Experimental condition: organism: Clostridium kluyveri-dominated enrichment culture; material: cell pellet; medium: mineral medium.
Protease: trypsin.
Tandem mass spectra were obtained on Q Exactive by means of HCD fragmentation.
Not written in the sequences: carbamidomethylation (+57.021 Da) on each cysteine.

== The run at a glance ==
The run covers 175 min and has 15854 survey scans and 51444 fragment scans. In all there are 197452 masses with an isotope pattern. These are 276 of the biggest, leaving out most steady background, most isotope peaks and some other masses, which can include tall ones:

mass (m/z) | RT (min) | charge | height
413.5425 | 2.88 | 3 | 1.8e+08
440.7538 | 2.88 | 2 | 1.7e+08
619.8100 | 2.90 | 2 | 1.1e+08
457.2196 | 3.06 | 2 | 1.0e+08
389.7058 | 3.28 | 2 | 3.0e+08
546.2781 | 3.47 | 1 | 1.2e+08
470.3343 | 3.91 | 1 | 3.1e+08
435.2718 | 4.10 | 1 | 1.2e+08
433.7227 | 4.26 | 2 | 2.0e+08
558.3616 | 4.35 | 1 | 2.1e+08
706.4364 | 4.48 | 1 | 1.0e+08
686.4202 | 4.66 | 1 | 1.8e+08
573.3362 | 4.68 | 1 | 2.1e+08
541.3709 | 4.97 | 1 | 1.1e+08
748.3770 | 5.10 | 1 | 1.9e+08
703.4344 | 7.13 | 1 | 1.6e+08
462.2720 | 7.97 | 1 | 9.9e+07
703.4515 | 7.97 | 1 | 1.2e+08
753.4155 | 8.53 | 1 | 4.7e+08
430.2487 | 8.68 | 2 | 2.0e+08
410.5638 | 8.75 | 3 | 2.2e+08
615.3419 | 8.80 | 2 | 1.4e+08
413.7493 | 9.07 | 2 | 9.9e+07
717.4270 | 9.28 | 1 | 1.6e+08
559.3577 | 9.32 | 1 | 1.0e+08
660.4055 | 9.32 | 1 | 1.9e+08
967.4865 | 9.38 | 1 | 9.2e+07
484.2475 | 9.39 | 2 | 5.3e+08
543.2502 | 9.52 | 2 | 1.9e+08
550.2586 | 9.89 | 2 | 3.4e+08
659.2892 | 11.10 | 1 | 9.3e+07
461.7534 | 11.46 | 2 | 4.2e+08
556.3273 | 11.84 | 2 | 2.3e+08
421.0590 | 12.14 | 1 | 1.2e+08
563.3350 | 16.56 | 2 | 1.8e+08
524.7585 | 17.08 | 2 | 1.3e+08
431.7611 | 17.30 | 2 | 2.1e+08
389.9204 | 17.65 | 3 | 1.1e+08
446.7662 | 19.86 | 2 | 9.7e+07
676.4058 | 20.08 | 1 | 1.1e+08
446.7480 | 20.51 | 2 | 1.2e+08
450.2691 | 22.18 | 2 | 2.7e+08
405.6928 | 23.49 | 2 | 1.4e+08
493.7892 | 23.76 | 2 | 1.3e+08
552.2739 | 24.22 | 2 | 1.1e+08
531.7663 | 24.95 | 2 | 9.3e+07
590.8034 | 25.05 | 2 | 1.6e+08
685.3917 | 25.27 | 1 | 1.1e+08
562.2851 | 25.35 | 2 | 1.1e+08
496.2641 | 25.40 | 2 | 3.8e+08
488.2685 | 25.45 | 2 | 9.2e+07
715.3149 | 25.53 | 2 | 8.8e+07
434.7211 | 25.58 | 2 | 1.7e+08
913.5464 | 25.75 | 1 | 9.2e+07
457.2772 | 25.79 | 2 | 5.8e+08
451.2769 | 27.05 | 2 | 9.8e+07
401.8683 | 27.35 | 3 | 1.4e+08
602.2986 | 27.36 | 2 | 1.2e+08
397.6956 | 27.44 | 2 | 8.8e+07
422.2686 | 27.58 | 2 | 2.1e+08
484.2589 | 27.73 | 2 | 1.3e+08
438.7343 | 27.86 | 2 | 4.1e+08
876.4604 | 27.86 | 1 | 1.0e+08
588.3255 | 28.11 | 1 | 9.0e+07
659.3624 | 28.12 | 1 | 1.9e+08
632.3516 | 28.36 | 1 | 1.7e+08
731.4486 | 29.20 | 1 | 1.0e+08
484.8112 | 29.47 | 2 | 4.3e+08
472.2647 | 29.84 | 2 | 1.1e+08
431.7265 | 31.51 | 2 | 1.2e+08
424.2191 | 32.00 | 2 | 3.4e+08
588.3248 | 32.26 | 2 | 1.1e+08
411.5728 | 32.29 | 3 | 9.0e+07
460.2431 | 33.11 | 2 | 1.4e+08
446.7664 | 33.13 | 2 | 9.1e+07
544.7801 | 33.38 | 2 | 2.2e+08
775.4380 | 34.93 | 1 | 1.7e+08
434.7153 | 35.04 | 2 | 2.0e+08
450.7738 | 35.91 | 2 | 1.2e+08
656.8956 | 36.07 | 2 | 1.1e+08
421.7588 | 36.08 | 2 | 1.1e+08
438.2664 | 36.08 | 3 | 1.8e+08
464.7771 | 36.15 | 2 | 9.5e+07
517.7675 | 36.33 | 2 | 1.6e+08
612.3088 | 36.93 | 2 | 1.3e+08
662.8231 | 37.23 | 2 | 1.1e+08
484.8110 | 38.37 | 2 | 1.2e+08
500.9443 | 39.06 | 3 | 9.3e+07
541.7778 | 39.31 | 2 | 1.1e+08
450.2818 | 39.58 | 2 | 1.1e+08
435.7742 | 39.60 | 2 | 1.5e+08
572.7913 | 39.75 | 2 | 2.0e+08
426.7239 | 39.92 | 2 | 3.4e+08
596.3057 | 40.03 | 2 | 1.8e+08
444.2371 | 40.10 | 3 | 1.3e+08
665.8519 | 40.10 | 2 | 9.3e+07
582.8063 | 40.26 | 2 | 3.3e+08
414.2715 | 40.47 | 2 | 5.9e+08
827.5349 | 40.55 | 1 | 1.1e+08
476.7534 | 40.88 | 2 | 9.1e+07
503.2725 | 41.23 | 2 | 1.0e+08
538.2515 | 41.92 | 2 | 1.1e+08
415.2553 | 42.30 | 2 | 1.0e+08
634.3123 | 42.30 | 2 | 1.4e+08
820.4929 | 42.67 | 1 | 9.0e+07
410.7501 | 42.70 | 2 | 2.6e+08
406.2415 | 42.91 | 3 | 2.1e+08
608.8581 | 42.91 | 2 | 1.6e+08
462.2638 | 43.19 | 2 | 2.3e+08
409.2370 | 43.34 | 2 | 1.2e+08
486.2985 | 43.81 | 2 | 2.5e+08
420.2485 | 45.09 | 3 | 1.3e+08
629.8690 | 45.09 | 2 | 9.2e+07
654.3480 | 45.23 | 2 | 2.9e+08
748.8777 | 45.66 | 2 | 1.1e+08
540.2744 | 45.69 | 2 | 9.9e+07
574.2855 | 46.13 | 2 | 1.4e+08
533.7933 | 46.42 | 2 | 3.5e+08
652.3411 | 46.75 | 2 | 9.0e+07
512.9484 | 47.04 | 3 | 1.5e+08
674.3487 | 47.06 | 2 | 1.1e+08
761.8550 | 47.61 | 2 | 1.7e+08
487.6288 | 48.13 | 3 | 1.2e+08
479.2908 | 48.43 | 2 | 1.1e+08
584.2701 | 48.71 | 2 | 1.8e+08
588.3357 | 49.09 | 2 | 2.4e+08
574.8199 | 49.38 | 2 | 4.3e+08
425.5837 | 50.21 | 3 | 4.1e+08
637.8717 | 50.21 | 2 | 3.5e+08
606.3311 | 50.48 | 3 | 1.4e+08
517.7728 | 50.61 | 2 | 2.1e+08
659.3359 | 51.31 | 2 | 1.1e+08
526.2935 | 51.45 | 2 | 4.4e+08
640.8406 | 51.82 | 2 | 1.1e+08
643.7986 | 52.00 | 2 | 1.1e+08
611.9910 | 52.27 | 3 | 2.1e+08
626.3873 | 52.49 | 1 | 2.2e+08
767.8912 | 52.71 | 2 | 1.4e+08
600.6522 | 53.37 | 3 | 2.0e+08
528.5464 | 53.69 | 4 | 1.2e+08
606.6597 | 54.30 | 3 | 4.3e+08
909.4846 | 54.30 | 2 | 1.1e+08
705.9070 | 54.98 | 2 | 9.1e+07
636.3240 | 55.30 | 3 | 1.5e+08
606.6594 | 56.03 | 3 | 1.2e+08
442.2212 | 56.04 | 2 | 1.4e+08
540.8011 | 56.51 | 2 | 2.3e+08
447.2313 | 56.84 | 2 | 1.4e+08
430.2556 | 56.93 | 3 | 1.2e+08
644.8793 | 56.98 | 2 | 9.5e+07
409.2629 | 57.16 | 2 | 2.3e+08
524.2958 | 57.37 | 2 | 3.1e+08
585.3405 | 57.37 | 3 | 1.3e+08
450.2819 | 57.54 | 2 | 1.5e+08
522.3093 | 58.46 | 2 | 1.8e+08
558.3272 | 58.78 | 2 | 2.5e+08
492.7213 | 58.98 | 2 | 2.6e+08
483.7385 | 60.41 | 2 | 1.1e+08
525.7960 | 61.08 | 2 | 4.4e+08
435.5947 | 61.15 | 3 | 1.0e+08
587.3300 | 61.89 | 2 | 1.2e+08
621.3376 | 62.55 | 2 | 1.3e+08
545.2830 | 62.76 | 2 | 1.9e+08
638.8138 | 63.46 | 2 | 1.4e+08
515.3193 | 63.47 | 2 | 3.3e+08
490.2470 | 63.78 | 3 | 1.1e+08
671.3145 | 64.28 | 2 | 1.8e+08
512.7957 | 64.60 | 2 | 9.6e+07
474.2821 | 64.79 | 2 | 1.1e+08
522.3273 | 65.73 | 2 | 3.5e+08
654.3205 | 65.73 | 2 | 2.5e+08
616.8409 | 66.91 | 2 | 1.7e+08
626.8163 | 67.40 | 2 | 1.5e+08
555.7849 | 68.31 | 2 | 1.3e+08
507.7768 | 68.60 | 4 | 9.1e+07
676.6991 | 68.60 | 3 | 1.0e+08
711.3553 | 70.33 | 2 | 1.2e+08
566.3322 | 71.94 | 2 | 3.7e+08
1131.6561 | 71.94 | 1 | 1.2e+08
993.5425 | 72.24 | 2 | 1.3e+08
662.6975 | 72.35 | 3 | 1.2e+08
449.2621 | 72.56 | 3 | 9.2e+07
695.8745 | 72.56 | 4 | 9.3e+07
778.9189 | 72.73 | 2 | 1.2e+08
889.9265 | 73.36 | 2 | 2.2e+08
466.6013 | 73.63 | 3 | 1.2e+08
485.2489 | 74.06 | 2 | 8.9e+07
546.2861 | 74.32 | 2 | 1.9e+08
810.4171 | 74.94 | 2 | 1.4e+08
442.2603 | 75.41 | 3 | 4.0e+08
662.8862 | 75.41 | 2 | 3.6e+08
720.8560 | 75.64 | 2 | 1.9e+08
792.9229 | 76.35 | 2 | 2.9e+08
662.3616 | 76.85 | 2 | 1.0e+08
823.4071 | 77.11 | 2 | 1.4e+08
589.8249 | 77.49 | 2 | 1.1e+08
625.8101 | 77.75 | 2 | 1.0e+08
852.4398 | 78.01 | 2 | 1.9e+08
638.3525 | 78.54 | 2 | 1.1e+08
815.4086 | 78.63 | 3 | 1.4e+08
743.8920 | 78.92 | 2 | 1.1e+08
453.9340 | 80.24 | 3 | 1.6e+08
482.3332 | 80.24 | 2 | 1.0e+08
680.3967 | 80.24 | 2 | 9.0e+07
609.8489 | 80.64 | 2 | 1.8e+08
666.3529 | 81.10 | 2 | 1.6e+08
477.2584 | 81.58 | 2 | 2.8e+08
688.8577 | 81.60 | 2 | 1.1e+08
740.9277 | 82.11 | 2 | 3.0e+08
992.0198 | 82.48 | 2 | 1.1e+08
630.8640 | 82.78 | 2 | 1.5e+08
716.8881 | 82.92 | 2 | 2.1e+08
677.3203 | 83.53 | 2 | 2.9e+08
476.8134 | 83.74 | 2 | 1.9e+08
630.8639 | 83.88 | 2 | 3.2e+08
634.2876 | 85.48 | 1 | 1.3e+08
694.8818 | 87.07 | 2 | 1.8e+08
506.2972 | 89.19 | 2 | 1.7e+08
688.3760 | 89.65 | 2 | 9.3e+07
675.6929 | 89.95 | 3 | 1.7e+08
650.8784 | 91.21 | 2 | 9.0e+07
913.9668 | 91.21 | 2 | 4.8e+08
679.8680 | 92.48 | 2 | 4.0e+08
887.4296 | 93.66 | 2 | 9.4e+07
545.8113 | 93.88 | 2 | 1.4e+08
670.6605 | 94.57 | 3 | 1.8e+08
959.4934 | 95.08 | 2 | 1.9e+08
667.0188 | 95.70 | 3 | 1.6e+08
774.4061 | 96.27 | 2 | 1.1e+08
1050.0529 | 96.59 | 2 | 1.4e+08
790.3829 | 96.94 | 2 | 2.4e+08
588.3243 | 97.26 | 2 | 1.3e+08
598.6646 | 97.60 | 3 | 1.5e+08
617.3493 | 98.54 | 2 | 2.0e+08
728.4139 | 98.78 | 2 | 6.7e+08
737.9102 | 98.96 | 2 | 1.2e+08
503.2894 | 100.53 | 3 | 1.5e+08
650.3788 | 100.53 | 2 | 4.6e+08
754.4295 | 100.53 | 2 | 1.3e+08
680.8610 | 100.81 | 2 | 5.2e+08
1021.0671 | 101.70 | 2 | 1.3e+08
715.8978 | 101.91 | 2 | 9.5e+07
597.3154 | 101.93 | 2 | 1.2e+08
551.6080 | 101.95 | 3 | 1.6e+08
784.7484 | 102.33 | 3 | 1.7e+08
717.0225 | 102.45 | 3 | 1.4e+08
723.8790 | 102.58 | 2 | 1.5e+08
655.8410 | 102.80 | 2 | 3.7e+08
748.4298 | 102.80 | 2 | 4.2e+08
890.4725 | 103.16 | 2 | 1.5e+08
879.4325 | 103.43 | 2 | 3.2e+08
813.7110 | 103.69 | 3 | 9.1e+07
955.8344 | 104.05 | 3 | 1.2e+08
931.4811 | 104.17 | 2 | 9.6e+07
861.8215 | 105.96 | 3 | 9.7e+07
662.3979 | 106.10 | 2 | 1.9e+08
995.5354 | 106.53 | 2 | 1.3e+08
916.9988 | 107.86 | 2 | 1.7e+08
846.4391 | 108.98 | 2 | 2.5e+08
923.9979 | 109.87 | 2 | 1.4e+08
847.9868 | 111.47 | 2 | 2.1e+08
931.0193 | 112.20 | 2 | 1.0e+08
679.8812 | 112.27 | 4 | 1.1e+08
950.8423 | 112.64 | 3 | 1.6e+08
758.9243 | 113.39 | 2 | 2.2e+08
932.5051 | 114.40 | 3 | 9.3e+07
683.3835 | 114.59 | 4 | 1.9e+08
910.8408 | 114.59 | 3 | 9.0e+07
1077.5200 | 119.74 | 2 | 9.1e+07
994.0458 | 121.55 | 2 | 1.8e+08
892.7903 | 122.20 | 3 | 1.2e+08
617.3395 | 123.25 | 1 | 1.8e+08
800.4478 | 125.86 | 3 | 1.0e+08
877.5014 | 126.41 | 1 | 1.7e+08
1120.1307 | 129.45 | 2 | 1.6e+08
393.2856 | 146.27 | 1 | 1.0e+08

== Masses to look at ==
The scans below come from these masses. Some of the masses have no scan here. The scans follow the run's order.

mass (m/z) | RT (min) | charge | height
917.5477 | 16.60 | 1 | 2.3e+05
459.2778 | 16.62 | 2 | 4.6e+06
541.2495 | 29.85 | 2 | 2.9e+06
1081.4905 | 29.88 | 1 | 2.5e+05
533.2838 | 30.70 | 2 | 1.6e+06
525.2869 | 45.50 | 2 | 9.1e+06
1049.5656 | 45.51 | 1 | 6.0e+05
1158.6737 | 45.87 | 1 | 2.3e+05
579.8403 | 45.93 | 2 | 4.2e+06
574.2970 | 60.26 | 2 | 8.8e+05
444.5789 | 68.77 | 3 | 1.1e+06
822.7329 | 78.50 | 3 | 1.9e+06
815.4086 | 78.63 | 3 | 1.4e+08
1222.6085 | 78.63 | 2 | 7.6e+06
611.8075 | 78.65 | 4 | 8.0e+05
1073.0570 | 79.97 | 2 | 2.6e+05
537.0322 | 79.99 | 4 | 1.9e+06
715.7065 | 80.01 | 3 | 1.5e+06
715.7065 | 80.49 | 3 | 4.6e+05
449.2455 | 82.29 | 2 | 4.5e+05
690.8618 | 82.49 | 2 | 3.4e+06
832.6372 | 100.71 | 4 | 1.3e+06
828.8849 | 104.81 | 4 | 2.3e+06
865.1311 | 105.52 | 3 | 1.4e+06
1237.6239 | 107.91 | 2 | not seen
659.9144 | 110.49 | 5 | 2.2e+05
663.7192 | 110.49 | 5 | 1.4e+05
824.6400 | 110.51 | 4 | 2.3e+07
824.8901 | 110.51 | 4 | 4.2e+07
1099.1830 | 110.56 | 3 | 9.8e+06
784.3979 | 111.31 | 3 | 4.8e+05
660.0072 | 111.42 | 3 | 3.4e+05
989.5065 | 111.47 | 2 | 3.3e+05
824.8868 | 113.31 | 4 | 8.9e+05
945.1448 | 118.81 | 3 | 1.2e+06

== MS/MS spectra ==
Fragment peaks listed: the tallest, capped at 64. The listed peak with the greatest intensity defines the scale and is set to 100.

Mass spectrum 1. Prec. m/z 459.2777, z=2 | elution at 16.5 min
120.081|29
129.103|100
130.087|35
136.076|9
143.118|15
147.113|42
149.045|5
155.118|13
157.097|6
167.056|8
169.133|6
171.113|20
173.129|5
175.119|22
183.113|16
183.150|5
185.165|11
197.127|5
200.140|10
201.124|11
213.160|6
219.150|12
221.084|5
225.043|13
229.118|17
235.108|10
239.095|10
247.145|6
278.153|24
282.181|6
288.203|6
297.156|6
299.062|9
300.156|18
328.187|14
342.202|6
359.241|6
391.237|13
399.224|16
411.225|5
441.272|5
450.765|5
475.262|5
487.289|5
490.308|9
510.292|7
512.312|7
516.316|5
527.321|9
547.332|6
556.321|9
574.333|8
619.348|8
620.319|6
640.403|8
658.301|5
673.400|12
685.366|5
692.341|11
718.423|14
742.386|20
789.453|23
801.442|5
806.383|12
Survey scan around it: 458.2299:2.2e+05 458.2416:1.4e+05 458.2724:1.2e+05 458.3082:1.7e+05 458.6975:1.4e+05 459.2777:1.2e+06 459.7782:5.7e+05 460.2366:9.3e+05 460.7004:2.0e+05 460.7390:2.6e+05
Fragment matches: 147.113: y1 +K, 278.153: y2 +M, 391.237: y3 +L, 490.308: y4 +V, 619.348: y5 +E, 718.423: y6 +V, 789.453: y7 +A, 200.140: b2 +KA, 527.321: b5 +VEV, 640.403: b6 +L, 129.103: y1-H2O, 130.087: y1-NH3, 183.113: b2-NH3, 282.181: b3-NH3, 411.225: b4-NH3, 510.292: b5-NH3, 450.765: precursor-NH3++, 328.187: int. VEV, 342.202: int. EVL, 399.224: int. AVEV, 441.272: int. VEVL
Hits:
  KAVEVLMK - 0.99
Looks chimeric with: LGENM[Oxidation]AIR [z=2] - 171.113: b2, 175.119: y1, 288.203: y2, 300.156: b3, 359.241: y3, 620.319: y5, 806.383: y7

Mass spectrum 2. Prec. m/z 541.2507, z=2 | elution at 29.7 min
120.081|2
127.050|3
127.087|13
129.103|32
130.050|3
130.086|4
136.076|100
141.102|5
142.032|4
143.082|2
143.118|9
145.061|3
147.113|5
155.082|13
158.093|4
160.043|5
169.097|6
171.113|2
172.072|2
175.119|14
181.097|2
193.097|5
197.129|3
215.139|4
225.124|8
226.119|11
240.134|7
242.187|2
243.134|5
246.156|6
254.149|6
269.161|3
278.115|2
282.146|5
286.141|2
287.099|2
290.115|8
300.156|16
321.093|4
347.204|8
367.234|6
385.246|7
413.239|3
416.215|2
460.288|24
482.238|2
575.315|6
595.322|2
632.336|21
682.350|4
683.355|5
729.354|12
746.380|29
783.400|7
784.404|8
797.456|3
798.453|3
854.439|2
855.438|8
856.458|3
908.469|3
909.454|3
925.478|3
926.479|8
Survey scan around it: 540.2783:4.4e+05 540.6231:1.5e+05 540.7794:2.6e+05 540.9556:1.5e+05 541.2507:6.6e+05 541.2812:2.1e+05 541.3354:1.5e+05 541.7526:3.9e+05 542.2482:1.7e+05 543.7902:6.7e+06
Fragment matches: 175.119: y1 +R, 246.156: y2 +A, 347.204: y3 +T, 460.288: y4 +L, 575.315: y5 +D, 632.336: y6 +G, 746.380: y7 +N, 158.093: y1-NH3, 729.354: y7-NH3, 145.061: a2, 172.072: int. NG, 197.129: int. LT-H2O, 215.139: int. LT, 278.115: int. YN, 286.141: int. GDL, 287.099: int. NGD, 136.076: imm Y
Hits:
  DGYNGDLTAR - 0.99

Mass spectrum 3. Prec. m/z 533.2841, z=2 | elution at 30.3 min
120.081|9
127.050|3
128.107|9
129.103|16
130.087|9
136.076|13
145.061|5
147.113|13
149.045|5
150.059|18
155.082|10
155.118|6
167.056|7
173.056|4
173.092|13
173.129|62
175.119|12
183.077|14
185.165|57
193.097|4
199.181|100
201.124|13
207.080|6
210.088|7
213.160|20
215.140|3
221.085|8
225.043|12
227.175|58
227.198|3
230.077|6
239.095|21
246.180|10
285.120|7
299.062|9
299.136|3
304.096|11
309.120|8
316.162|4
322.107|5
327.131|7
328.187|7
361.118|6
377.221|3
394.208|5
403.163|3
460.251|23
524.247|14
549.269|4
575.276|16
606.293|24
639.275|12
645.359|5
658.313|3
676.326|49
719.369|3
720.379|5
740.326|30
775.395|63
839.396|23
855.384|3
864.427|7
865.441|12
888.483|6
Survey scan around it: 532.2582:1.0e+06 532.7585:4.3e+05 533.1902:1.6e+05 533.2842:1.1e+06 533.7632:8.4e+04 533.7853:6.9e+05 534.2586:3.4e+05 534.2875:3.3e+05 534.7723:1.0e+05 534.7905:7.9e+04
Fragment matches: 175.119: y1 +R, 524.247: y4 +TTM[Oxidation], 639.275: y5 +D, 740.326: y6 +T, 839.396: y7 +V, 227.175: b2 +LL, 460.251: y4-CH4SO, 575.276: y5-CH4SO, 676.326: y6-CH4SO, 775.395: y7-CH4SO, 888.483: y8-CH4SO, 199.181: a2
Hits:
  LLVTDTTM[Oxidation]R - 0.99

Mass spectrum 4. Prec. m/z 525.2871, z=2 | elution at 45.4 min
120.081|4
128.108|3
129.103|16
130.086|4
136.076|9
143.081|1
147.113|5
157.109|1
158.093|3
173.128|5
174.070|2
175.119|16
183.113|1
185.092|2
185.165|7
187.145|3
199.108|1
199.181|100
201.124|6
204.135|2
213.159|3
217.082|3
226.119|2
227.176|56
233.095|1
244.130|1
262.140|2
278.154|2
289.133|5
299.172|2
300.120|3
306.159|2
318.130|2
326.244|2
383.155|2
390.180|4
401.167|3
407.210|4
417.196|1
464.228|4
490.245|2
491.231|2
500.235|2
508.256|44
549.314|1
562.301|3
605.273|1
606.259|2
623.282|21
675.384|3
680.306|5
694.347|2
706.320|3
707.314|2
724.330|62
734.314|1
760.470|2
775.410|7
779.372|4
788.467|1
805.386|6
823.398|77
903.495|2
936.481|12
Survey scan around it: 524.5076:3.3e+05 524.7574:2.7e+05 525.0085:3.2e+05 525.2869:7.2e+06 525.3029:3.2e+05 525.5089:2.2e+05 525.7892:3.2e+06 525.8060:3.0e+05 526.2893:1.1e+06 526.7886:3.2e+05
Against scan 3, the neutral mass is about 15.99 Da lighter. The peaks in common include that scan's b2 and y1. Moved by the same mass: that scan's y4 to 508.256, y5 to 623.282, y6 to 724.330, y7 to 823.398.
Fragment matches: 175.119: y1 +R, 306.159: y2 +M, 407.210: y3 +T, 508.256: y4 +T, 623.282: y5 +D, 724.330: y6 +T, 823.398: y7 +V, 936.481: y8 +L, 227.176: b2 +LL, 326.244: b3 +V, 157.109: y1-H2O, 158.093: y1-NH3, 289.133: y2-NH3, 390.180: y3-NH3, 490.245: y4-H2O, 491.231: y4-NH3, 605.273: y5-H2O, 606.259: y5-NH3, 706.320: y6-H2O, 805.386: y7-H2O, 199.181: a2, 173.128: int. VT-CO, 183.113: int. VT-H2O, 185.165: int. LV-CO, 201.124: int. VT, 213.159: int. LV, 217.082: int. TD, 233.095: int. TM, 300.120: int. TDT-H2O, 318.130: int. TDT, 417.196: int. VTDT
Hits:
  LLVTDTTMR - 0.99

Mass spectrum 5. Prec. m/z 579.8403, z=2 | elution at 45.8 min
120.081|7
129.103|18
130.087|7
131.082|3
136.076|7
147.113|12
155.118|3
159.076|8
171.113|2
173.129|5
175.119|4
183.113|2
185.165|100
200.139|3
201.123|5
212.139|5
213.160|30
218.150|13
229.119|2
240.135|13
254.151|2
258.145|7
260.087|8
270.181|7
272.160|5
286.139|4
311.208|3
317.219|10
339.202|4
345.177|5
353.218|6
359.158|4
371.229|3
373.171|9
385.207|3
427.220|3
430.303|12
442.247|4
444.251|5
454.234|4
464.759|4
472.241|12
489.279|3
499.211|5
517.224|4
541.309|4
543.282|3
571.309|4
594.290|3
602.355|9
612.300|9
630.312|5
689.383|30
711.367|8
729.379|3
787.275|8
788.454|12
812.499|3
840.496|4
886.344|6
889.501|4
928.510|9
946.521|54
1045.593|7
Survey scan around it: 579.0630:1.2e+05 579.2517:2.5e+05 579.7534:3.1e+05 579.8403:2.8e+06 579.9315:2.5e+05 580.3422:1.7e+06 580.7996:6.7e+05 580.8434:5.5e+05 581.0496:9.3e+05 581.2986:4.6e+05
Fragment matches: 147.113: y1 +K, 218.150: y2 +A, 317.219: y3 +V, 430.303: y4 +L, 602.355: y6 +GD, 689.383: y7 +S, 788.454: y8 +V, 889.501: y9 +T, 946.521: y10 +G, 1045.593: y11 +V, 213.160: b2 +IV, 270.181: b3 +G, 371.229: b4 +T, 729.379: b8, 129.103: y1-H2O, 130.087: y1-NH3, 200.139: y2-H2O, 201.123: y2-NH3, 928.510: y10-H2O, 464.759: y10-H2O++, 353.218: b4-H2O, 711.367: b8-H2O, 185.165: a2, 131.082: int. GT-CO, 159.076: int. GT, 171.113: int. VA, 229.119: int. DL, 240.135: int. VGT-H2O, 258.145: int. VGT, 260.087: int. SGD, 286.139: int. GDL, 345.177: int. GTVS, 359.158: int. VSGD, 373.171: int. SGDL, 385.207: int. GDLV
Hits:
  IVGTVSGDLVAK - 0.99

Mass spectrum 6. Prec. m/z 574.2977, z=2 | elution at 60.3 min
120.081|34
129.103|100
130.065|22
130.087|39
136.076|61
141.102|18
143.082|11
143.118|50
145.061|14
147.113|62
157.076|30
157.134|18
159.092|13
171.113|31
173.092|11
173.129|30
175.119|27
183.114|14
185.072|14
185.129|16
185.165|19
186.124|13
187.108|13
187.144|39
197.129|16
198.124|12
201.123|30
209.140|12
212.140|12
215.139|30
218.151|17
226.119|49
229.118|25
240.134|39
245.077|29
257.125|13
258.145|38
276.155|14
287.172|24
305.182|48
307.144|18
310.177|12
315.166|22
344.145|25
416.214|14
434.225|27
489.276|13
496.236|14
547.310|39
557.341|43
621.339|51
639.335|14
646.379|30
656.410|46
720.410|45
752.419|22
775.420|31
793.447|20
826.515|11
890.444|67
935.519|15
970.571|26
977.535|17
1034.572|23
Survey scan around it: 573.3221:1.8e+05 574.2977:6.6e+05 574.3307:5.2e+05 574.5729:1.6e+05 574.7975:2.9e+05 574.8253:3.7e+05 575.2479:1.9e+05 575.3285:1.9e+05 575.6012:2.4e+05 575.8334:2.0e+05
Fragment matches: 147.113: y1 +K, 218.151: y2 +A, 305.182: y3 +S, 434.225: y4 +E, 547.310: y5 +I, 646.379: y6 +V, 775.420: y7 +E, 890.444: y8 +D, 145.061: b2 +GS, 258.145: b3 +I, 129.103: y1-H2O, 130.087: y1-NH3, 201.123: y2-NH3, 287.172: y3-H2O, 416.214: y4-H2O, 240.134: b3-H2O, 344.145: int. DEV
Hits:
  GSIDEVIESAK - 0.99
Looks chimeric with: IGSGLVTVM[Oxidation]VR [z=2] - 171.113: b2, 175.119: y1, 315.166: b4, 621.339: y5, 720.410: y6, 1034.572: y10

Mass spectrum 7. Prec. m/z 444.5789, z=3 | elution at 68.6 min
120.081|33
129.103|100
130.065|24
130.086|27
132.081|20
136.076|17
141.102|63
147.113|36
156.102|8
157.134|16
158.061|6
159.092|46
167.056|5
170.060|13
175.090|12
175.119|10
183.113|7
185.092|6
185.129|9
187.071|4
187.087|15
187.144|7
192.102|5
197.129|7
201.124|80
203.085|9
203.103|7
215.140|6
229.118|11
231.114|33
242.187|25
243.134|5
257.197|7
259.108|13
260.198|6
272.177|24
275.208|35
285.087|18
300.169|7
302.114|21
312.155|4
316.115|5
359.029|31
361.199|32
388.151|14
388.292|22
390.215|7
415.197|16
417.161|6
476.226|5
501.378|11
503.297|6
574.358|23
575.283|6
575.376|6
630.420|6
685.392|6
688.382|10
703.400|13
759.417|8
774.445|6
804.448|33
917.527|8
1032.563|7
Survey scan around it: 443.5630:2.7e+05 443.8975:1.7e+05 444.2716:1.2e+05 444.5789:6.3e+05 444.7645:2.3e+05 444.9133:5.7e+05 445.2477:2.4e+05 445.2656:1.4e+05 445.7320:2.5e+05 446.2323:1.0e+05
Fragment matches: 147.113: y1 +K, 275.208: y2 +K, 388.292: y3 +L, 574.358: y5 +GE, 703.400: y6 +E, 804.448: y7 +T, 917.527: y8 +I, 1032.563: y9 +D, 300.169: b2 +LW, 415.197: b3 +D, 129.103: y1-H2O, 130.086: y1-NH3, 257.197: y2-H2O, 685.392: y6-H2O, 272.177: a2, 316.115: int. EGE, 417.161: int. TEGE, 159.092: imm W
Hits:
  LWDITEGELKK - 0.99

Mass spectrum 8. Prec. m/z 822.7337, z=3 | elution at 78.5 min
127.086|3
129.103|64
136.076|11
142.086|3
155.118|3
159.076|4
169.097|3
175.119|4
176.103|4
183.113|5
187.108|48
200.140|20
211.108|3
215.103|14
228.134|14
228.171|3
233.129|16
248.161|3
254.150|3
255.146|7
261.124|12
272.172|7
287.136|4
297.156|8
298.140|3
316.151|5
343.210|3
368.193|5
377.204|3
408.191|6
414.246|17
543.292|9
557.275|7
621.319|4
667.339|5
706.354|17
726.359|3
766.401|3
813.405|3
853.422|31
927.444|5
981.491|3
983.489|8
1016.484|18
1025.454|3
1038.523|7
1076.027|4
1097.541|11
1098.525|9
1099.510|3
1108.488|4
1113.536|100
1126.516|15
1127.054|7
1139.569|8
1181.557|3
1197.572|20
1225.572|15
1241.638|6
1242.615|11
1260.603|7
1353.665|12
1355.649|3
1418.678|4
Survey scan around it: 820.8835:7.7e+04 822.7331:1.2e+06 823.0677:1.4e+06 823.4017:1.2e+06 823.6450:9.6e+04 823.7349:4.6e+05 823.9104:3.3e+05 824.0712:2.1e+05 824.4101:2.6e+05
Fragment matches: no ion series assigned
Hits: no peptide assigned

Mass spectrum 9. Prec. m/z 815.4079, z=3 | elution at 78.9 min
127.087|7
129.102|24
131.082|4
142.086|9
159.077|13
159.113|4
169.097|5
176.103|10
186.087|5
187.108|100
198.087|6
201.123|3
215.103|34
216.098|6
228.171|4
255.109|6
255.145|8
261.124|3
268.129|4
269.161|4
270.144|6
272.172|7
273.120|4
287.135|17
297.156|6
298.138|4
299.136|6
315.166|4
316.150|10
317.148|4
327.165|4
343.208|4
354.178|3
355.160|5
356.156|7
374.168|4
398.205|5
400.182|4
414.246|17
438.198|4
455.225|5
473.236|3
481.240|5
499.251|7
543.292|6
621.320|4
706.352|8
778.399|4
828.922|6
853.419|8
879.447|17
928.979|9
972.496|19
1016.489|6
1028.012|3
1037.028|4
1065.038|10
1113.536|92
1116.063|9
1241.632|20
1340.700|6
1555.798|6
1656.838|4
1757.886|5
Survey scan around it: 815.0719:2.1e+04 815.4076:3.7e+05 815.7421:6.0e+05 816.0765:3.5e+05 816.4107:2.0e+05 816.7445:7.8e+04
Fragment matches: 272.172: y2 +PR, 343.208: y3 +A, 414.246: y4 +A, 543.292: y5 +E, 706.352: y6 +Y, 853.419: y7 +F, 1016.489: y8 +Y, 1113.536: y9 +P, 1241.632: y10 +K, 621.320: y10++, 1340.700: y11 +V, 1555.798: y14 +GGT, 778.399: y14++, 1656.838: y15 +T, 828.922: y15++, 1757.886: y16 +T, 879.447: y16++, 928.979: y17++ +V, 972.496: y18++ +S, 1065.038: y20++ +GQ, 215.103: b2 +DV, 316.150: b3 +T, 255.145: y2-NH3, 1028.012: y19-NH3++, 298.138: b3-H2O, 355.160: b4-H2O, 187.108: a2, 131.082: int. TG-CO, 159.077: int. TG, 169.097: int. AP, 186.087: int. GQ, 198.087: int. QS-H2O, 201.123: int. VT, 216.098: int. QS, 228.171: int. VK, 255.109: int. GQS-H2O, 261.124: int. PY, 273.120: int. GQS, 287.135: int. TGQ, 297.156: int. QSV-H2O, 315.166: int. QSV, 317.148: int. TTGG, 374.168: int. TGQS
Hits:
  DVTGQSVTTGGTVKPYFYEAAPR - 0.99

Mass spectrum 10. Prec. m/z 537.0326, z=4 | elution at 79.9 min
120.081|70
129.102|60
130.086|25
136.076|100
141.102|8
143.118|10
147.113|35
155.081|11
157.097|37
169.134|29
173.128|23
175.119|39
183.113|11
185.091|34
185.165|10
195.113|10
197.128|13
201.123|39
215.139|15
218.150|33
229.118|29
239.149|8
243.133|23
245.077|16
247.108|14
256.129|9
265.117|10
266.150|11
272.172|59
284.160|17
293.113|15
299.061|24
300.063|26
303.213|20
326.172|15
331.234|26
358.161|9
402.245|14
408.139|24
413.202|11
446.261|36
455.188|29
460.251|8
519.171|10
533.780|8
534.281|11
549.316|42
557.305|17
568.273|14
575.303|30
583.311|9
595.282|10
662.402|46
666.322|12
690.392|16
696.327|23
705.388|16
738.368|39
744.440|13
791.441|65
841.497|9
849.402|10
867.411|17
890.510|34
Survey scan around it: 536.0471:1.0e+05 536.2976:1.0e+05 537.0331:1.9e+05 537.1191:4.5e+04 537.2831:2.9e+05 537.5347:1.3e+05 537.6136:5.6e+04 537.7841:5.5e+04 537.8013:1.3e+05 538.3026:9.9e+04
Fragment matches: 147.113: y1 +K, 218.150: y2 +A, 331.234: y3 +L, 446.261: y4 +D, 575.303: y5 +E, 738.368: y6 +Y, 867.411: y7 +E, 455.188: b4, 568.273: b5 +I, 696.327: b6 +Q, 533.780: b9++ +KIE, 583.311: b10++ +V, 129.102: y1-H2O, 130.086: y1-NH3, 201.123: y2-NH3, 849.402: y7-H2O, 460.251: b8-H2O++, 358.161: int. EDL, 408.139: int. YED, 136.076: imm Y, 534.281: b9++ iso1
Hits:
  TSHEIQKIEVLEYEDLAK - 0.99

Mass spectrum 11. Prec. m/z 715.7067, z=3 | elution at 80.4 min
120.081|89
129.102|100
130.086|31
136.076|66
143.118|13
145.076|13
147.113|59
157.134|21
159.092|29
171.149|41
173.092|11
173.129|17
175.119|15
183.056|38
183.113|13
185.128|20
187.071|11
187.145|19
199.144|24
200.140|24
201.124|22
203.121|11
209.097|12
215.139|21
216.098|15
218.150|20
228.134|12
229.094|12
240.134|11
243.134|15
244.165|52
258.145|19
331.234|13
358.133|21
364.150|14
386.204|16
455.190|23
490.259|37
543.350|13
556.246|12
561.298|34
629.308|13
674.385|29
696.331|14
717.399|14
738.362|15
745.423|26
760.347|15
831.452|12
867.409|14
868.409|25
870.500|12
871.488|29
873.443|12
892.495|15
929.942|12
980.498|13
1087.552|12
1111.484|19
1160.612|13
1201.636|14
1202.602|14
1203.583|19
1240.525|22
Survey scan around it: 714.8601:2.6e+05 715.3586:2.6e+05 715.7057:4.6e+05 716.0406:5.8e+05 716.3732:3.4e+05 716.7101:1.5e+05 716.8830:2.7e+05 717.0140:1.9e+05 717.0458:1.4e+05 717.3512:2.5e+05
Same neutral mass as scan 10, in a different charge state. Shared peaks include scan 10's b4, b6, y1, y2, y3, y6 and y7.
Fragment matches: 147.113: y1 +K, 218.150: y2 +A, 331.234: y3 +L, 738.362: y6 +YED, 867.409: y7 +E, 980.498: y8 +L, 455.190: b4, 696.331: b6 +IQ, 129.102: y1-H2O, 130.086: y1-NH3, 200.140: y2-H2O, 201.124: y2-NH3, 136.076: imm Y
Hits:
  TSHEIQKIEVLEYEDLAK - 0.90

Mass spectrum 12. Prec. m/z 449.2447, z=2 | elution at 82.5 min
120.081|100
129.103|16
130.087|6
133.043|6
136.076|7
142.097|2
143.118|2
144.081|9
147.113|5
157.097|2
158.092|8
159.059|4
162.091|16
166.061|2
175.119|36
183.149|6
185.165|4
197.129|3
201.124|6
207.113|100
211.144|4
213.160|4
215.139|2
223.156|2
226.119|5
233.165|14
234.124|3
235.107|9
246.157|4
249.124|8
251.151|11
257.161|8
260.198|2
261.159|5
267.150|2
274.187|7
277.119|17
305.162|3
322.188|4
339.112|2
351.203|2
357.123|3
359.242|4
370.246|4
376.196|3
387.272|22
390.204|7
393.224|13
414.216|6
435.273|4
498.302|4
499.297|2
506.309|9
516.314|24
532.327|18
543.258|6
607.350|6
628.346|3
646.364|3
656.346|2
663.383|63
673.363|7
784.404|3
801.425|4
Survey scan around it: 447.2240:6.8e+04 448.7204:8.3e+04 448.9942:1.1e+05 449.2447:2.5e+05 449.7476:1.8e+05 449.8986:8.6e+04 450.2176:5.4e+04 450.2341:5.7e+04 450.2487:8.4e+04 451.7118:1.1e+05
Fragment matches: 175.119: y1 +R, 274.187: y2 +V, 387.272: y3 +L, 516.314: y4 +E, 663.383: y5 +F, 235.107: b2 +SF, 158.092: y1-NH3, 257.161: y2-NH3, 370.246: y3-NH3, 498.302: y4-H2O, 207.113: a2, 185.165: int. LV-CO, 213.160: int. LV, 249.124: int. FE-CO, 277.119: int. FE, 390.204: int. FEL, 120.081: imm F
Hits:
  SFFELVR - 0.98

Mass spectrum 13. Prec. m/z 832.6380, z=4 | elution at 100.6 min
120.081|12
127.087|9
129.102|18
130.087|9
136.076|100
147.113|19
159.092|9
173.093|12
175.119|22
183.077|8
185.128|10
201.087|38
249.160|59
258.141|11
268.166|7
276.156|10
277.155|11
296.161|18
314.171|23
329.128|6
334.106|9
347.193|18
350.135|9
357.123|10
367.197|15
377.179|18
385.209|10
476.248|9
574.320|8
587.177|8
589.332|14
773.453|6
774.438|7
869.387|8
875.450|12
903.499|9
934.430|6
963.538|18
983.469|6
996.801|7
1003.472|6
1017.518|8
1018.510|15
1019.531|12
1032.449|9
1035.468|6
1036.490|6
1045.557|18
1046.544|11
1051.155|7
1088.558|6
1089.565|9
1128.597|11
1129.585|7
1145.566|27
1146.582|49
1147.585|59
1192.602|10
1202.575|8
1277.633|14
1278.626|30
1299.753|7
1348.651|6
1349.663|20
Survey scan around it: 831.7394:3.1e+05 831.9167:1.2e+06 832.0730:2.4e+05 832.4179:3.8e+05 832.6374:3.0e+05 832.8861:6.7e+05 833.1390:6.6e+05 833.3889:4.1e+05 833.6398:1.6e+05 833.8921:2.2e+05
Fragment matches: 147.113: y1 +K, 276.156: y2 +E, 347.193: y3 +A, 574.320: y5 +NI, 875.450: y8 +TAE, 1045.557: y10 +GI, 934.430: y16++, 1035.468: y18++ +DS, 277.155: b2 +IY, 1032.449: b9, 129.102: y1-H2O, 130.087: y1-NH3, 1128.597: y11-CH4SO, 1003.472: y18-CH4SO++, 249.160: a2, 296.161: int. IAE-H2O, 314.171: int. IAE, 334.106: int. DAM[Oxidation], 350.135: int. YDA, 120.081: imm F, 136.076: imm Y
Hits:
  IYDAM[Oxidation]LHDGLIDSFNNYHM[Oxidation]GITAENIAEK - 0.90

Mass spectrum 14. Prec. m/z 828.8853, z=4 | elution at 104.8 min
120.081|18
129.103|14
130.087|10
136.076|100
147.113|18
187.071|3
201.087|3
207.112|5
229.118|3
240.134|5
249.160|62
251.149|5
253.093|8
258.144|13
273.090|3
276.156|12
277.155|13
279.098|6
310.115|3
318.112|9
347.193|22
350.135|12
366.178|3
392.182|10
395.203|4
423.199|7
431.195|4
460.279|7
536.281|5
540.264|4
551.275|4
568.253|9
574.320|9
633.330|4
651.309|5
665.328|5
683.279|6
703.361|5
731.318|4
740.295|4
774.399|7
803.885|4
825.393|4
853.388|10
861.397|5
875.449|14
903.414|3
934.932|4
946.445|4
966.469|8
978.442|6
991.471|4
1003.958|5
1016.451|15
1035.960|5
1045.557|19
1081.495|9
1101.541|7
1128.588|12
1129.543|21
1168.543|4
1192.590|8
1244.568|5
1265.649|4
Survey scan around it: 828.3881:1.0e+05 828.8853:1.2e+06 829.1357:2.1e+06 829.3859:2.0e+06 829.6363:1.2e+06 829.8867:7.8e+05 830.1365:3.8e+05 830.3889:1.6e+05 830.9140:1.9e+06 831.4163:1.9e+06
Relative to scan 13, this peptide measures about 15.01 Da lighter. The peaks in common include scan 13's b2, y1, y2, y3, y5, y8 and y10.
Fragment matches: 147.113: y1 +K, 276.156: y2 +E, 347.193: y3 +A, 460.279: y4 +I, 574.320: y5 +N, 703.361: y6 +E, 774.399: y7 +A, 875.449: y8 +T, 1045.557: y10 +GI, 1192.590: y11 +M[Oxidation], 665.328: y12++ +H, 803.885: y14++ +NY, 861.397: y15++ +N[Deamidated], 934.932: y16++ +F, 978.442: y17++ +S, 1035.960: y18++ +D, 277.155: b2 +IY, 392.182: b3 +D, 1016.451: b9, 1129.543: b10 +L, 129.103: y1-H2O, 130.087: y1-NH3, 258.144: y2-H2O, 1128.588: y11-CH4SO, 1265.649: y12-CH4SO, 633.330: y12-CH4SO++, 946.445: y17-CH4SO++, 1003.958: y18-CH4SO++, 1168.543: y21-H2O++, 249.160: a2, 1101.541: a10, 187.071: int. DA, 201.087: int. AE, 229.118: int. ID, 251.149: int. LH, 253.093: int. HD, 279.098: int. YD, 310.115: int. HDG, 318.112: int. DAM, 350.135: int. YDA, 366.178: int. LHD, 423.199: int. LHDG, 431.195: int. DAML, 120.081: imm F, 136.076: imm Y
Hits:
  IYDAMLHDGLIDSFN[Deamidated]NYHM[Oxidation]GITAENIAEK - 0.75
  IYDAMLHDGLIDSFNN[Deamidated]YHM[Oxidation]GITAENIAEK - 0.20
Localization is not certain.

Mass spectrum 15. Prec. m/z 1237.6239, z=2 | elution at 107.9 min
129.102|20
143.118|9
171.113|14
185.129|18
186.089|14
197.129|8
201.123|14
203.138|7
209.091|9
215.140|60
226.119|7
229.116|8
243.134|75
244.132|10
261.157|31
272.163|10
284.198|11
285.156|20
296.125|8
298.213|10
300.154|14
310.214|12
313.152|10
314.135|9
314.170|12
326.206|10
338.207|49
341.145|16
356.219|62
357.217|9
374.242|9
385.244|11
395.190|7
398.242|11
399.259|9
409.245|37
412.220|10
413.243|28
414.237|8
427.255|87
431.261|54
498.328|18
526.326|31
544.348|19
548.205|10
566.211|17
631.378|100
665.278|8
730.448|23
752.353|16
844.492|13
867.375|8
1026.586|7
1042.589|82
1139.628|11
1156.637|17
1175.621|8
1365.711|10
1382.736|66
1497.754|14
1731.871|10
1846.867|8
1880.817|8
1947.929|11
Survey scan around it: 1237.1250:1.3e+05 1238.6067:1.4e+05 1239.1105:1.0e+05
Fragment matches: 261.157: y2 +NK, 374.242: y3 +L, 431.261: y4 +G, 544.348: y5 +L, 631.378: y6 +S, 730.448: y7 +V, 844.492: y8 +N, 1042.589: y10 +PT, 1156.637: y11 +N, 1382.736: y13 +PE, 1497.754: y14 +D, 1731.871: y16 +SF, 1846.867: y17 +D, 1947.929: y18 +T, 243.134: b2 +EI, 356.219: b3 +I, 427.255: b4 +A, 526.326: b5 +V, 129.102: y1-H2O, 244.132: y2-NH3, 357.217: y3-NH3, 414.237: y4-NH3, 1139.628: y11-NH3, 1365.711: y13-NH3, 338.207: b3-H2O, 409.245: b4-H2O, 215.140: a2, 399.259: a4, 498.328: a5, 143.118: int. AV-CO, 171.113: int. AV, 185.129: int. IA, 201.123: int. VT, 272.163: int. AVT, 284.198: int. IAV, 285.156: int. GLN, 298.213: int. IIA, 313.152: int. NPT, 341.145: int. PEN, 385.244: int. IAVT, 398.242: int. LGLN, 412.220: int. PTNV
Hits:
  EIIAVTDSFDPENPTNVSLGLNK as its M+1 isotope - 0.99

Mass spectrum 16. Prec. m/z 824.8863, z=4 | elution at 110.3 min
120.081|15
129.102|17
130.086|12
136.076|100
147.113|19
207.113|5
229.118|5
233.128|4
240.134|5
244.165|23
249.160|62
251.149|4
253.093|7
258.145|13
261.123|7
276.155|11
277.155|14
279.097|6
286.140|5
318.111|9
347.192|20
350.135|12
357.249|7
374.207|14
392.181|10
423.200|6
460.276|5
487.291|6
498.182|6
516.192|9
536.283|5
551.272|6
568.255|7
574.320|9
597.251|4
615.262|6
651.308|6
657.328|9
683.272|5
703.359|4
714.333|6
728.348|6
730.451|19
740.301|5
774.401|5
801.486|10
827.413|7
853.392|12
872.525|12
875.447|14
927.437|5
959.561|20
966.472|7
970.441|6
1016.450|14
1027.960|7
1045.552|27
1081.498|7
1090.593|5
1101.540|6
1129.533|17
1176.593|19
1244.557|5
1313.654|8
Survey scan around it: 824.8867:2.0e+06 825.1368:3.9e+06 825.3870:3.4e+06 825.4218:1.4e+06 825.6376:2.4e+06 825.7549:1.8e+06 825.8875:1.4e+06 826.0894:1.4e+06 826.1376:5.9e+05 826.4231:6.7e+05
Fragment matches: 147.113: y1 +K, 276.155: y2 +E, 347.192: y3 +A, 460.276: y4 +I, 574.320: y5 +N, 703.359: y6 +E, 774.401: y7 +A, 875.447: y8 +T, 1045.552: y10 +GI, 1176.593: y11 +M, 1313.654: y12 +H, 657.328: y12++, 853.392: y15++ +N[Deamidated]NY, 970.441: y17++ +SF, 1027.960: y18++ +D, 277.155: b2 +IY, 392.181: b3 +D, 1016.450: b9, 1129.533: b10 +L, 129.102: y1-H2O, 130.086: y1-NH3, 258.145: y2-H2O, 249.160: a2, 1101.540: a10, 229.118: int. ID, 251.149: int. LH, 253.093: int. HD, 279.097: int. YD, 286.140: int. DGL, 318.111: int. DAM, 350.135: int. YDA, 423.200: int. LHDG, 120.081: imm F, 136.076: imm Y
Hits:
  IYDAMLHDGLIDSFN[Deamidated]NYHMGITAENIAEK - 0.50
  IYDAMLHDGLIDSFNN[Deamidated]YHMGITAENIAEK - 0.45
Localization is not certain.

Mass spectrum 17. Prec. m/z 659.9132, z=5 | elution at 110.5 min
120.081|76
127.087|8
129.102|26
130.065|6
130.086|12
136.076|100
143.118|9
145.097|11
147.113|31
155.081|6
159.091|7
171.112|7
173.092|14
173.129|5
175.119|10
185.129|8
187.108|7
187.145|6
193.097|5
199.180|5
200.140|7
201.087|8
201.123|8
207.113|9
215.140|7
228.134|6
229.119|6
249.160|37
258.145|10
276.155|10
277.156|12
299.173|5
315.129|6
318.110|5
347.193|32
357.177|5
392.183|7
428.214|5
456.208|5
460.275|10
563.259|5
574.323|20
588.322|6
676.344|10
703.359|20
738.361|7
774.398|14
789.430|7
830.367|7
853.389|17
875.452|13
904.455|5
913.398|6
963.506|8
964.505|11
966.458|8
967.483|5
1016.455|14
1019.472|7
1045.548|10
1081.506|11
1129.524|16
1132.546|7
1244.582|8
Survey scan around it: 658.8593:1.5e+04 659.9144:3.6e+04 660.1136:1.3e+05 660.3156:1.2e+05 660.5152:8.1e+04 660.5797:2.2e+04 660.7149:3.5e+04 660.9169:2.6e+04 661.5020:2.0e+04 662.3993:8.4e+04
Against scan 13, this peptide measures about 31.99 Da lighter. The peaks in common include scan 13's b2, y1, y2, y3, y5, y8 and y10.
Fragment matches: 147.113: y1 +K, 276.155: y2 +E, 347.193: y3 +A, 460.275: y4 +I, 574.323: y5 +N, 703.359: y6 +E, 774.398: y7 +A, 875.452: y8 +T, 1045.548: y10 +GI, 277.156: b2 +IY, 392.183: b3 +D, 1016.455: b9, 1129.524: b10 +L, 853.389: b15++, 129.102: y1-H2O, 130.086: y1-NH3, 258.145: y2-H2O, 249.160: a2, 143.118: int. GL-CO, 145.097: int. TA-CO, 155.081: int. TA-H2O, 171.112: int. GL, 173.092: int. TA, 185.129: int. IA, 187.145: int. IT-CO, 200.140: int. NI-CO, 201.087: int. AE, 201.123: int. ID-CO, 215.140: int. IT, 228.134: int. NI, 229.119: int. ID, 299.173: int. NIA, 315.129: int. AEN, 318.110: int. DAM, 357.177: int. ENI, 428.214: int. AENI, 120.081: imm F, 136.076: imm Y
Hits:
  IYDAMLHDGLIDSFNNYHMGITAENIAEK - 0.99

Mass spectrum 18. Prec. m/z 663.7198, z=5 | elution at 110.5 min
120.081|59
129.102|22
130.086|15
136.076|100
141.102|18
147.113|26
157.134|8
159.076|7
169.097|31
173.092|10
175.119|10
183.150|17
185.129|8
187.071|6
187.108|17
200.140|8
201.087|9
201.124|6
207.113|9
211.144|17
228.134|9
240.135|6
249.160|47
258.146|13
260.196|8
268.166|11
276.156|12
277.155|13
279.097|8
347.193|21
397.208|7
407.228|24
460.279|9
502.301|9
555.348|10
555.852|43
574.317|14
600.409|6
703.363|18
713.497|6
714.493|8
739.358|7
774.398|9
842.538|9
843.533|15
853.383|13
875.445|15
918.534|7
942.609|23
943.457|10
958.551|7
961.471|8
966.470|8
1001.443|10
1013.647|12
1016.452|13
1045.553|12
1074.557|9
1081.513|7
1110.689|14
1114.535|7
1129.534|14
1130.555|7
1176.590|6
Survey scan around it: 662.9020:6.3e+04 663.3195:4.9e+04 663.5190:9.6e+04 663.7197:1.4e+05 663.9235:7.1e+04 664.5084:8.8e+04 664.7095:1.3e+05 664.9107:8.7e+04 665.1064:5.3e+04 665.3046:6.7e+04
Fragment matches: 147.113: y1 +K, 276.156: y2 +E, 347.193: y3 +A, 460.279: y4 +I, 574.317: y5 +N, 703.363: y6 +E, 774.398: y7 +A, 875.445: y8 +T, 1045.553: y10 +GI, 277.155: b2 +IY, 1016.452: b9, 1129.534: b10 +L, 129.102: y1-H2O, 130.086: y1-NH3, 258.146: y2-H2O, 249.160: a2, 157.134: int. IA-CO, 159.076: int. DA-CO, 173.092: int. TA, 185.129: int. IA, 187.071: int. DA, 200.140: int. NI-CO, 201.087: int. AE, 228.134: int. NI, 279.097: int. YD, 120.081: imm F, 136.076: imm Y
Hits:
  IYDAMLHDGLIDSFNNYHM[Oxidation]GITAENIAEK as its M+3 isotope - 0.75

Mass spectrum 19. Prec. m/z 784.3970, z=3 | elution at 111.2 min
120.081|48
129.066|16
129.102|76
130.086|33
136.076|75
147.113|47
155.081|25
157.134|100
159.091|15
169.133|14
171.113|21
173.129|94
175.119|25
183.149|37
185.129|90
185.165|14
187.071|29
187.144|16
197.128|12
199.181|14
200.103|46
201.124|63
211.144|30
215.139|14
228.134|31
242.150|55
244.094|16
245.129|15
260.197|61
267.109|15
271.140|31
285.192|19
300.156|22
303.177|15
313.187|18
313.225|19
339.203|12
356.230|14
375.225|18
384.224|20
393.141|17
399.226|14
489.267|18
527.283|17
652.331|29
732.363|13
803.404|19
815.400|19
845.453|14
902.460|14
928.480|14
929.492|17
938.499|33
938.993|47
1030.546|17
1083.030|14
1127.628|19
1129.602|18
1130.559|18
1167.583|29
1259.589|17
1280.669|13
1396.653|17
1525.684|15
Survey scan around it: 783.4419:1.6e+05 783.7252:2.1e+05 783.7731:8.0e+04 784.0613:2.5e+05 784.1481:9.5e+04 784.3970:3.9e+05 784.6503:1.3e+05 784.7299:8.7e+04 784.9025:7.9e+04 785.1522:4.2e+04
Fragment matches: 147.113: y1 +K, 260.197: y2 +L, 375.225: y3 +D, 489.267: y4 +N, 652.331: y5 +Y, 815.400: y6 +Y, 928.480: y7 +L, 1259.589: y10 +ESD, 1396.653: y11 +H, 1525.684: y12 +E, 1083.030: y19++, 185.129: b2 +IA, 242.150: b3 +G, 313.187: b4 +A, 384.224: b5 +A, 129.102: y1-H2O, 130.086: y1-NH3, 157.134: a2, 285.192: a4, 356.230: a5, 200.103: int. AGA, 271.140: int. AGAA, 300.156: int. ALD, 393.141: int. YND, 399.226: int. ALDV, 136.076: imm Y
Hits:
  IAGAALDVIEHESDLYYNDLK as its M+2 isotope - 0.99

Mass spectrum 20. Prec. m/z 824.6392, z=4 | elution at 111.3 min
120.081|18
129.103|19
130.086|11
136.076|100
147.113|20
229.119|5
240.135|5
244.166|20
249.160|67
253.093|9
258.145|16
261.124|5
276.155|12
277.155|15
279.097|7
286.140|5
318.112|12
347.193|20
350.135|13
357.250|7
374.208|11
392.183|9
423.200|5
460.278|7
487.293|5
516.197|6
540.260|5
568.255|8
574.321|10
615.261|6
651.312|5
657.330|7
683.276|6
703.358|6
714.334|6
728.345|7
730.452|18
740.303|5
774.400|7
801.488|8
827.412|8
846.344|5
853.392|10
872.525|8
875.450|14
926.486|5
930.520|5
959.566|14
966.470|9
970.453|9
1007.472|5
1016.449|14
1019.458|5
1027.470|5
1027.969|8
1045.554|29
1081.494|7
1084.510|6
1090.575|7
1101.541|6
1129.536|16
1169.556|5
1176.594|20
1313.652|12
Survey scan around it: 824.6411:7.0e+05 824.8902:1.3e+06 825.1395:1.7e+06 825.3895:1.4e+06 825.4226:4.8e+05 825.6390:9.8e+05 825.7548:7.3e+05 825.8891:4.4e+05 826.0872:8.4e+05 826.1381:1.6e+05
Same neutral mass as scan 17, at another charge. The peaks in common include scan 17's y2, y3, y4, y5, y6, y7, y8 and y10.
Fragment matches: 147.113: y1 +K, 276.155: y2 +E, 347.193: y3 +A, 460.278: y4 +I, 574.321: y5 +N, 703.358: y6 +E, 774.400: y7 +A, 875.450: y8 +T, 1045.554: y10 +GI, 1176.594: y11 +M, 1313.652: y12 +H, 657.330: y12++, 1027.470: y18++, 277.155: b2 +IY, 392.183: b3 +D, 1016.449: b9, 1129.536: b10 +L, 853.392: b15++, 1007.472: b27+++, 129.103: y1-H2O, 130.086: y1-NH3, 258.145: y2-H2O, 249.160: a2, 1101.541: a10, 229.119: int. ID, 253.093: int. HD, 279.097: int. YD, 286.140: int. DGL, 318.112: int. DAM, 350.135: int. YDA, 423.200: int. LHDG, 120.081: imm F, 136.076: imm Y, 1027.969: y18++ iso1
Hits:
  IYDAMLHDGLIDSFNNYHMGITAENIAEK - 0.99

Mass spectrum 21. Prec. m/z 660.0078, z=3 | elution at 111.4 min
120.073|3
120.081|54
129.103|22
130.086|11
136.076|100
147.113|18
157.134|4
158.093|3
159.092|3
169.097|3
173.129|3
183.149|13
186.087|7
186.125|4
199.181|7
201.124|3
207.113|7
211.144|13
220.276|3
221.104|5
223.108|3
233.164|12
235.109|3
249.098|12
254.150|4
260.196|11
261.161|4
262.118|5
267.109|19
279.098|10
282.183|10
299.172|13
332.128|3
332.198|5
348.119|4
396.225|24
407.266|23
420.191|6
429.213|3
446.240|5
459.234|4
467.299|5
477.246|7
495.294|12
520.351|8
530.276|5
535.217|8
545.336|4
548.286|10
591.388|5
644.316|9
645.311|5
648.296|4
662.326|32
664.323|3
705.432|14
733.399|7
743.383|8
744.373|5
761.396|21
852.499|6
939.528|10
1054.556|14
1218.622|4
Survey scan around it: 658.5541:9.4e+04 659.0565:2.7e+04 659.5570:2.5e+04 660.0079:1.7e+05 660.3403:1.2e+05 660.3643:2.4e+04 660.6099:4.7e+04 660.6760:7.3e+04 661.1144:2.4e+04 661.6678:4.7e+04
Fragment matches: 147.113: y1 +K, 260.196: y2 +I, 407.266: y3 +F, 520.351: y4 +I, 591.388: y5 +A, 705.432: y6 +N, 852.499: y7 +F, 939.528: y8 +S, 1054.556: y9 +D, 267.109: b2 +EH, 477.246: b4 +PL, 548.286: b5 +A, 662.326: b6 +N, 761.396: b7 +V, 129.103: y1-H2O, 130.086: y1-NH3, 249.098: b2-H2O, 459.234: b4-H2O, 530.276: b5-H2O, 644.316: b6-H2O, 743.383: b7-H2O, 744.373: b7-NH3, 733.399: a7, 158.093: int. AN-CO, 183.149: int. PL-CO, 186.087: int. AN, 207.113: int. SF-CO, 211.144: int. PL, 233.164: int. IF-CO, 235.109: int. SF, 261.161: int. IF, 262.118: int. FN, 279.098: int. YD, 282.183: int. PLA, 299.172: int. LAN, 332.198: int. AIF, 396.225: int. PLAN, 420.191: int. SFNA, 446.240: int. FNAI, 495.294: int. PLANV, 120.081: imm F, 136.076: imm Y
Hits:
  EHPLANVYDSFNAIFIK - 0.99

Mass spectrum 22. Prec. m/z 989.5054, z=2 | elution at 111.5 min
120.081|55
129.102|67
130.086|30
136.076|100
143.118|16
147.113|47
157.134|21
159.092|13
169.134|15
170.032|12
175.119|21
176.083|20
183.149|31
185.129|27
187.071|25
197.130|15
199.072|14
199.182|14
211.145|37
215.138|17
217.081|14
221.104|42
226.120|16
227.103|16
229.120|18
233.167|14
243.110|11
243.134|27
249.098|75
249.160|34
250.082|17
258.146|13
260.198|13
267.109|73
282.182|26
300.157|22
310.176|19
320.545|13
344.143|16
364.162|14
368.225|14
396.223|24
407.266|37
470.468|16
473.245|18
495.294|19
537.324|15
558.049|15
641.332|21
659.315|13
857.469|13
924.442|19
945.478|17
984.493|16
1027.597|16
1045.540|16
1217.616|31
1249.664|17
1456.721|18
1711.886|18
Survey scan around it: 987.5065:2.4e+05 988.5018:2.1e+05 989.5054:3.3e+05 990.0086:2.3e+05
The same neutral mass as scan 21, in a different charge state and at about the same time. Shared peaks include that scan's b2, y1, y2 and y3.
Fragment matches: 147.113: y1 +K, 260.198: y2 +I, 407.266: y3 +F, 1217.616: y10, 1711.886: y15, 267.109: b2 +EH, 364.162: b3 +P, 129.102: y1-H2O, 130.086: y1-NH3, 249.098: b2-H2O, 282.182: int. PLA, 396.223: int. PLAN, 495.294: int. PLANV, 120.081: imm F, 136.076: imm Y
Hits:
  EHPLANVYDSFNAIFIK - 0.90

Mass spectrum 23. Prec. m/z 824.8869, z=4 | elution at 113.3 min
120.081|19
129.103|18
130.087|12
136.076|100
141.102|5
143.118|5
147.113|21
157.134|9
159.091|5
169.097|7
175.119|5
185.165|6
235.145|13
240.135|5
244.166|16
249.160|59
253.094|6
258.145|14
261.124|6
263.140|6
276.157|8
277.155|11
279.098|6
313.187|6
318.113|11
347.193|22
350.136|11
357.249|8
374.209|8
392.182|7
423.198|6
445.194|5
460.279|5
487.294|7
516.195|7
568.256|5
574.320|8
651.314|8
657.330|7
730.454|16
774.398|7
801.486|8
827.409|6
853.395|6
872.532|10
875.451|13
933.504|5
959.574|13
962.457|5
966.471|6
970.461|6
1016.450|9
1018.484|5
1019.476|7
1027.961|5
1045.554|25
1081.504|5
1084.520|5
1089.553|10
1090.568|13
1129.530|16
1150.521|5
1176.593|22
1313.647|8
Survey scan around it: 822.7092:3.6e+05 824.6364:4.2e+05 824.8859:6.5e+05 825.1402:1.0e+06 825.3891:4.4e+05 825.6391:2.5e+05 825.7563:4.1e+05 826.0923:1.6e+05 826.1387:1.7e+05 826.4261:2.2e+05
Fragment matches: 147.113: y1 +K, 276.157: y2 +E, 347.193: y3 +A, 460.279: y4 +I, 574.320: y5 +N, 774.398: y7 +AE, 875.451: y8 +T, 1045.554: y10 +GI, 1176.593: y11 +M, 1313.647: y12 +H, 657.330: y12++, 853.395: y15++ +N[Deamidated]NY, 970.461: y17++ +SF, 1027.961: y18++ +D, 277.155: b2 +IY, 392.182: b3 +D, 1016.450: b9, 1129.530: b10 +L, 129.103: y1-H2O, 130.087: y1-NH3, 258.145: y2-H2O, 249.160: a2, 253.094: int. HD, 279.098: int. YD, 318.113: int. DAM, 350.136: int. YDA, 423.198: int. LHDG, 120.081: imm F, 136.076: imm Y
Hits:
  IYDAMLHDGLIDSFN[Deamidated]NYHMGITAENIAEK - 0.50
  IYDAMLHDGLIDSFNN[Deamidated]YHMGITAENIAEK - 0.45
Localization is not certain.

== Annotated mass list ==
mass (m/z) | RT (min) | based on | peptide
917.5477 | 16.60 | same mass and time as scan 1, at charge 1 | KAVEVLMK
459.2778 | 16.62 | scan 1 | KAVEVLMK
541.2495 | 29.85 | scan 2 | DGYNGDLTAR
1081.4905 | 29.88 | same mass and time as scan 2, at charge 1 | DGYNGDLTAR
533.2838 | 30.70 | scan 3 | LLVTDTTM[Oxidation]R
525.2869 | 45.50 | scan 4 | LLVTDTTMR
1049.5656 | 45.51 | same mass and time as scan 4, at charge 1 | LLVTDTTMR
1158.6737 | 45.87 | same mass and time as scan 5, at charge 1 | IVGTVSGDLVAK
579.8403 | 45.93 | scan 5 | IVGTVSGDLVAK
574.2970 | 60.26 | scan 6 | GSIDEVIESAK
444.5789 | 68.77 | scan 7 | LWDITEGELKK
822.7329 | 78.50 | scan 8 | unassigned
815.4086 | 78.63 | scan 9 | DVTGQSVTTGGTVKPYFYEAAPR
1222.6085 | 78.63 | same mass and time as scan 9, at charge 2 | DVTGQSVTTGGTVKPYFYEAAPR
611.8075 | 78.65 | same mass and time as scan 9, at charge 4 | DVTGQSVTTGGTVKPYFYEAAPR
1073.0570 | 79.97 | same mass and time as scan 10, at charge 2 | TSHEIQKIEVLEYEDLAK
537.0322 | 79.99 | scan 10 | TSHEIQKIEVLEYEDLAK
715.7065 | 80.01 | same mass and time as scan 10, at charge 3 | TSHEIQKIEVLEYEDLAK
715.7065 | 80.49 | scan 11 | TSHEIQKIEVLEYEDLAK
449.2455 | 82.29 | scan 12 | SFFELVR
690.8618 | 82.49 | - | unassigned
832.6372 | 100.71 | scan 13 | IYDAM[Oxidation]LHDGLIDSFNNYHM[Oxidation]GITAENIAEK
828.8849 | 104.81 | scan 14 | IYDAMLHDGLIDSFN[Deamidated]NYHM[Oxidation]GITAENIAEK (site uncertain)
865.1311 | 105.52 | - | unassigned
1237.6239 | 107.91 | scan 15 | EIIAVTDSFDPENPTNVSLGLNK as its M+1 isotope
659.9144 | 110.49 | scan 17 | IYDAMLHDGLIDSFNNYHMGITAENIAEK
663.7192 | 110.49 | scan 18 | IYDAMLHDGLIDSFNNYHM[Oxidation]GITAENIAEK as its M+3 isotope (uncertain)
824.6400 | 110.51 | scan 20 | IYDAMLHDGLIDSFNNYHMGITAENIAEK
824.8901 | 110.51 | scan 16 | IYDAMLHDGLIDSFN[Deamidated]NYHMGITAENIAEK (site uncertain)
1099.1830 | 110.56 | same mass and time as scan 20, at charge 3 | IYDAMLHDGLIDSFNNYHMGITAENIAEK
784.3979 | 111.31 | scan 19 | IAGAALDVIEHESDLYYNDLK as its M+2 isotope
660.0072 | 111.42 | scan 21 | EHPLANVYDSFNAIFIK
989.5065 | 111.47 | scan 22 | EHPLANVYDSFNAIFIK
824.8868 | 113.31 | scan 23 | IYDAMLHDGLIDSFN[Deamidated]NYHMGITAENIAEK (site uncertain)
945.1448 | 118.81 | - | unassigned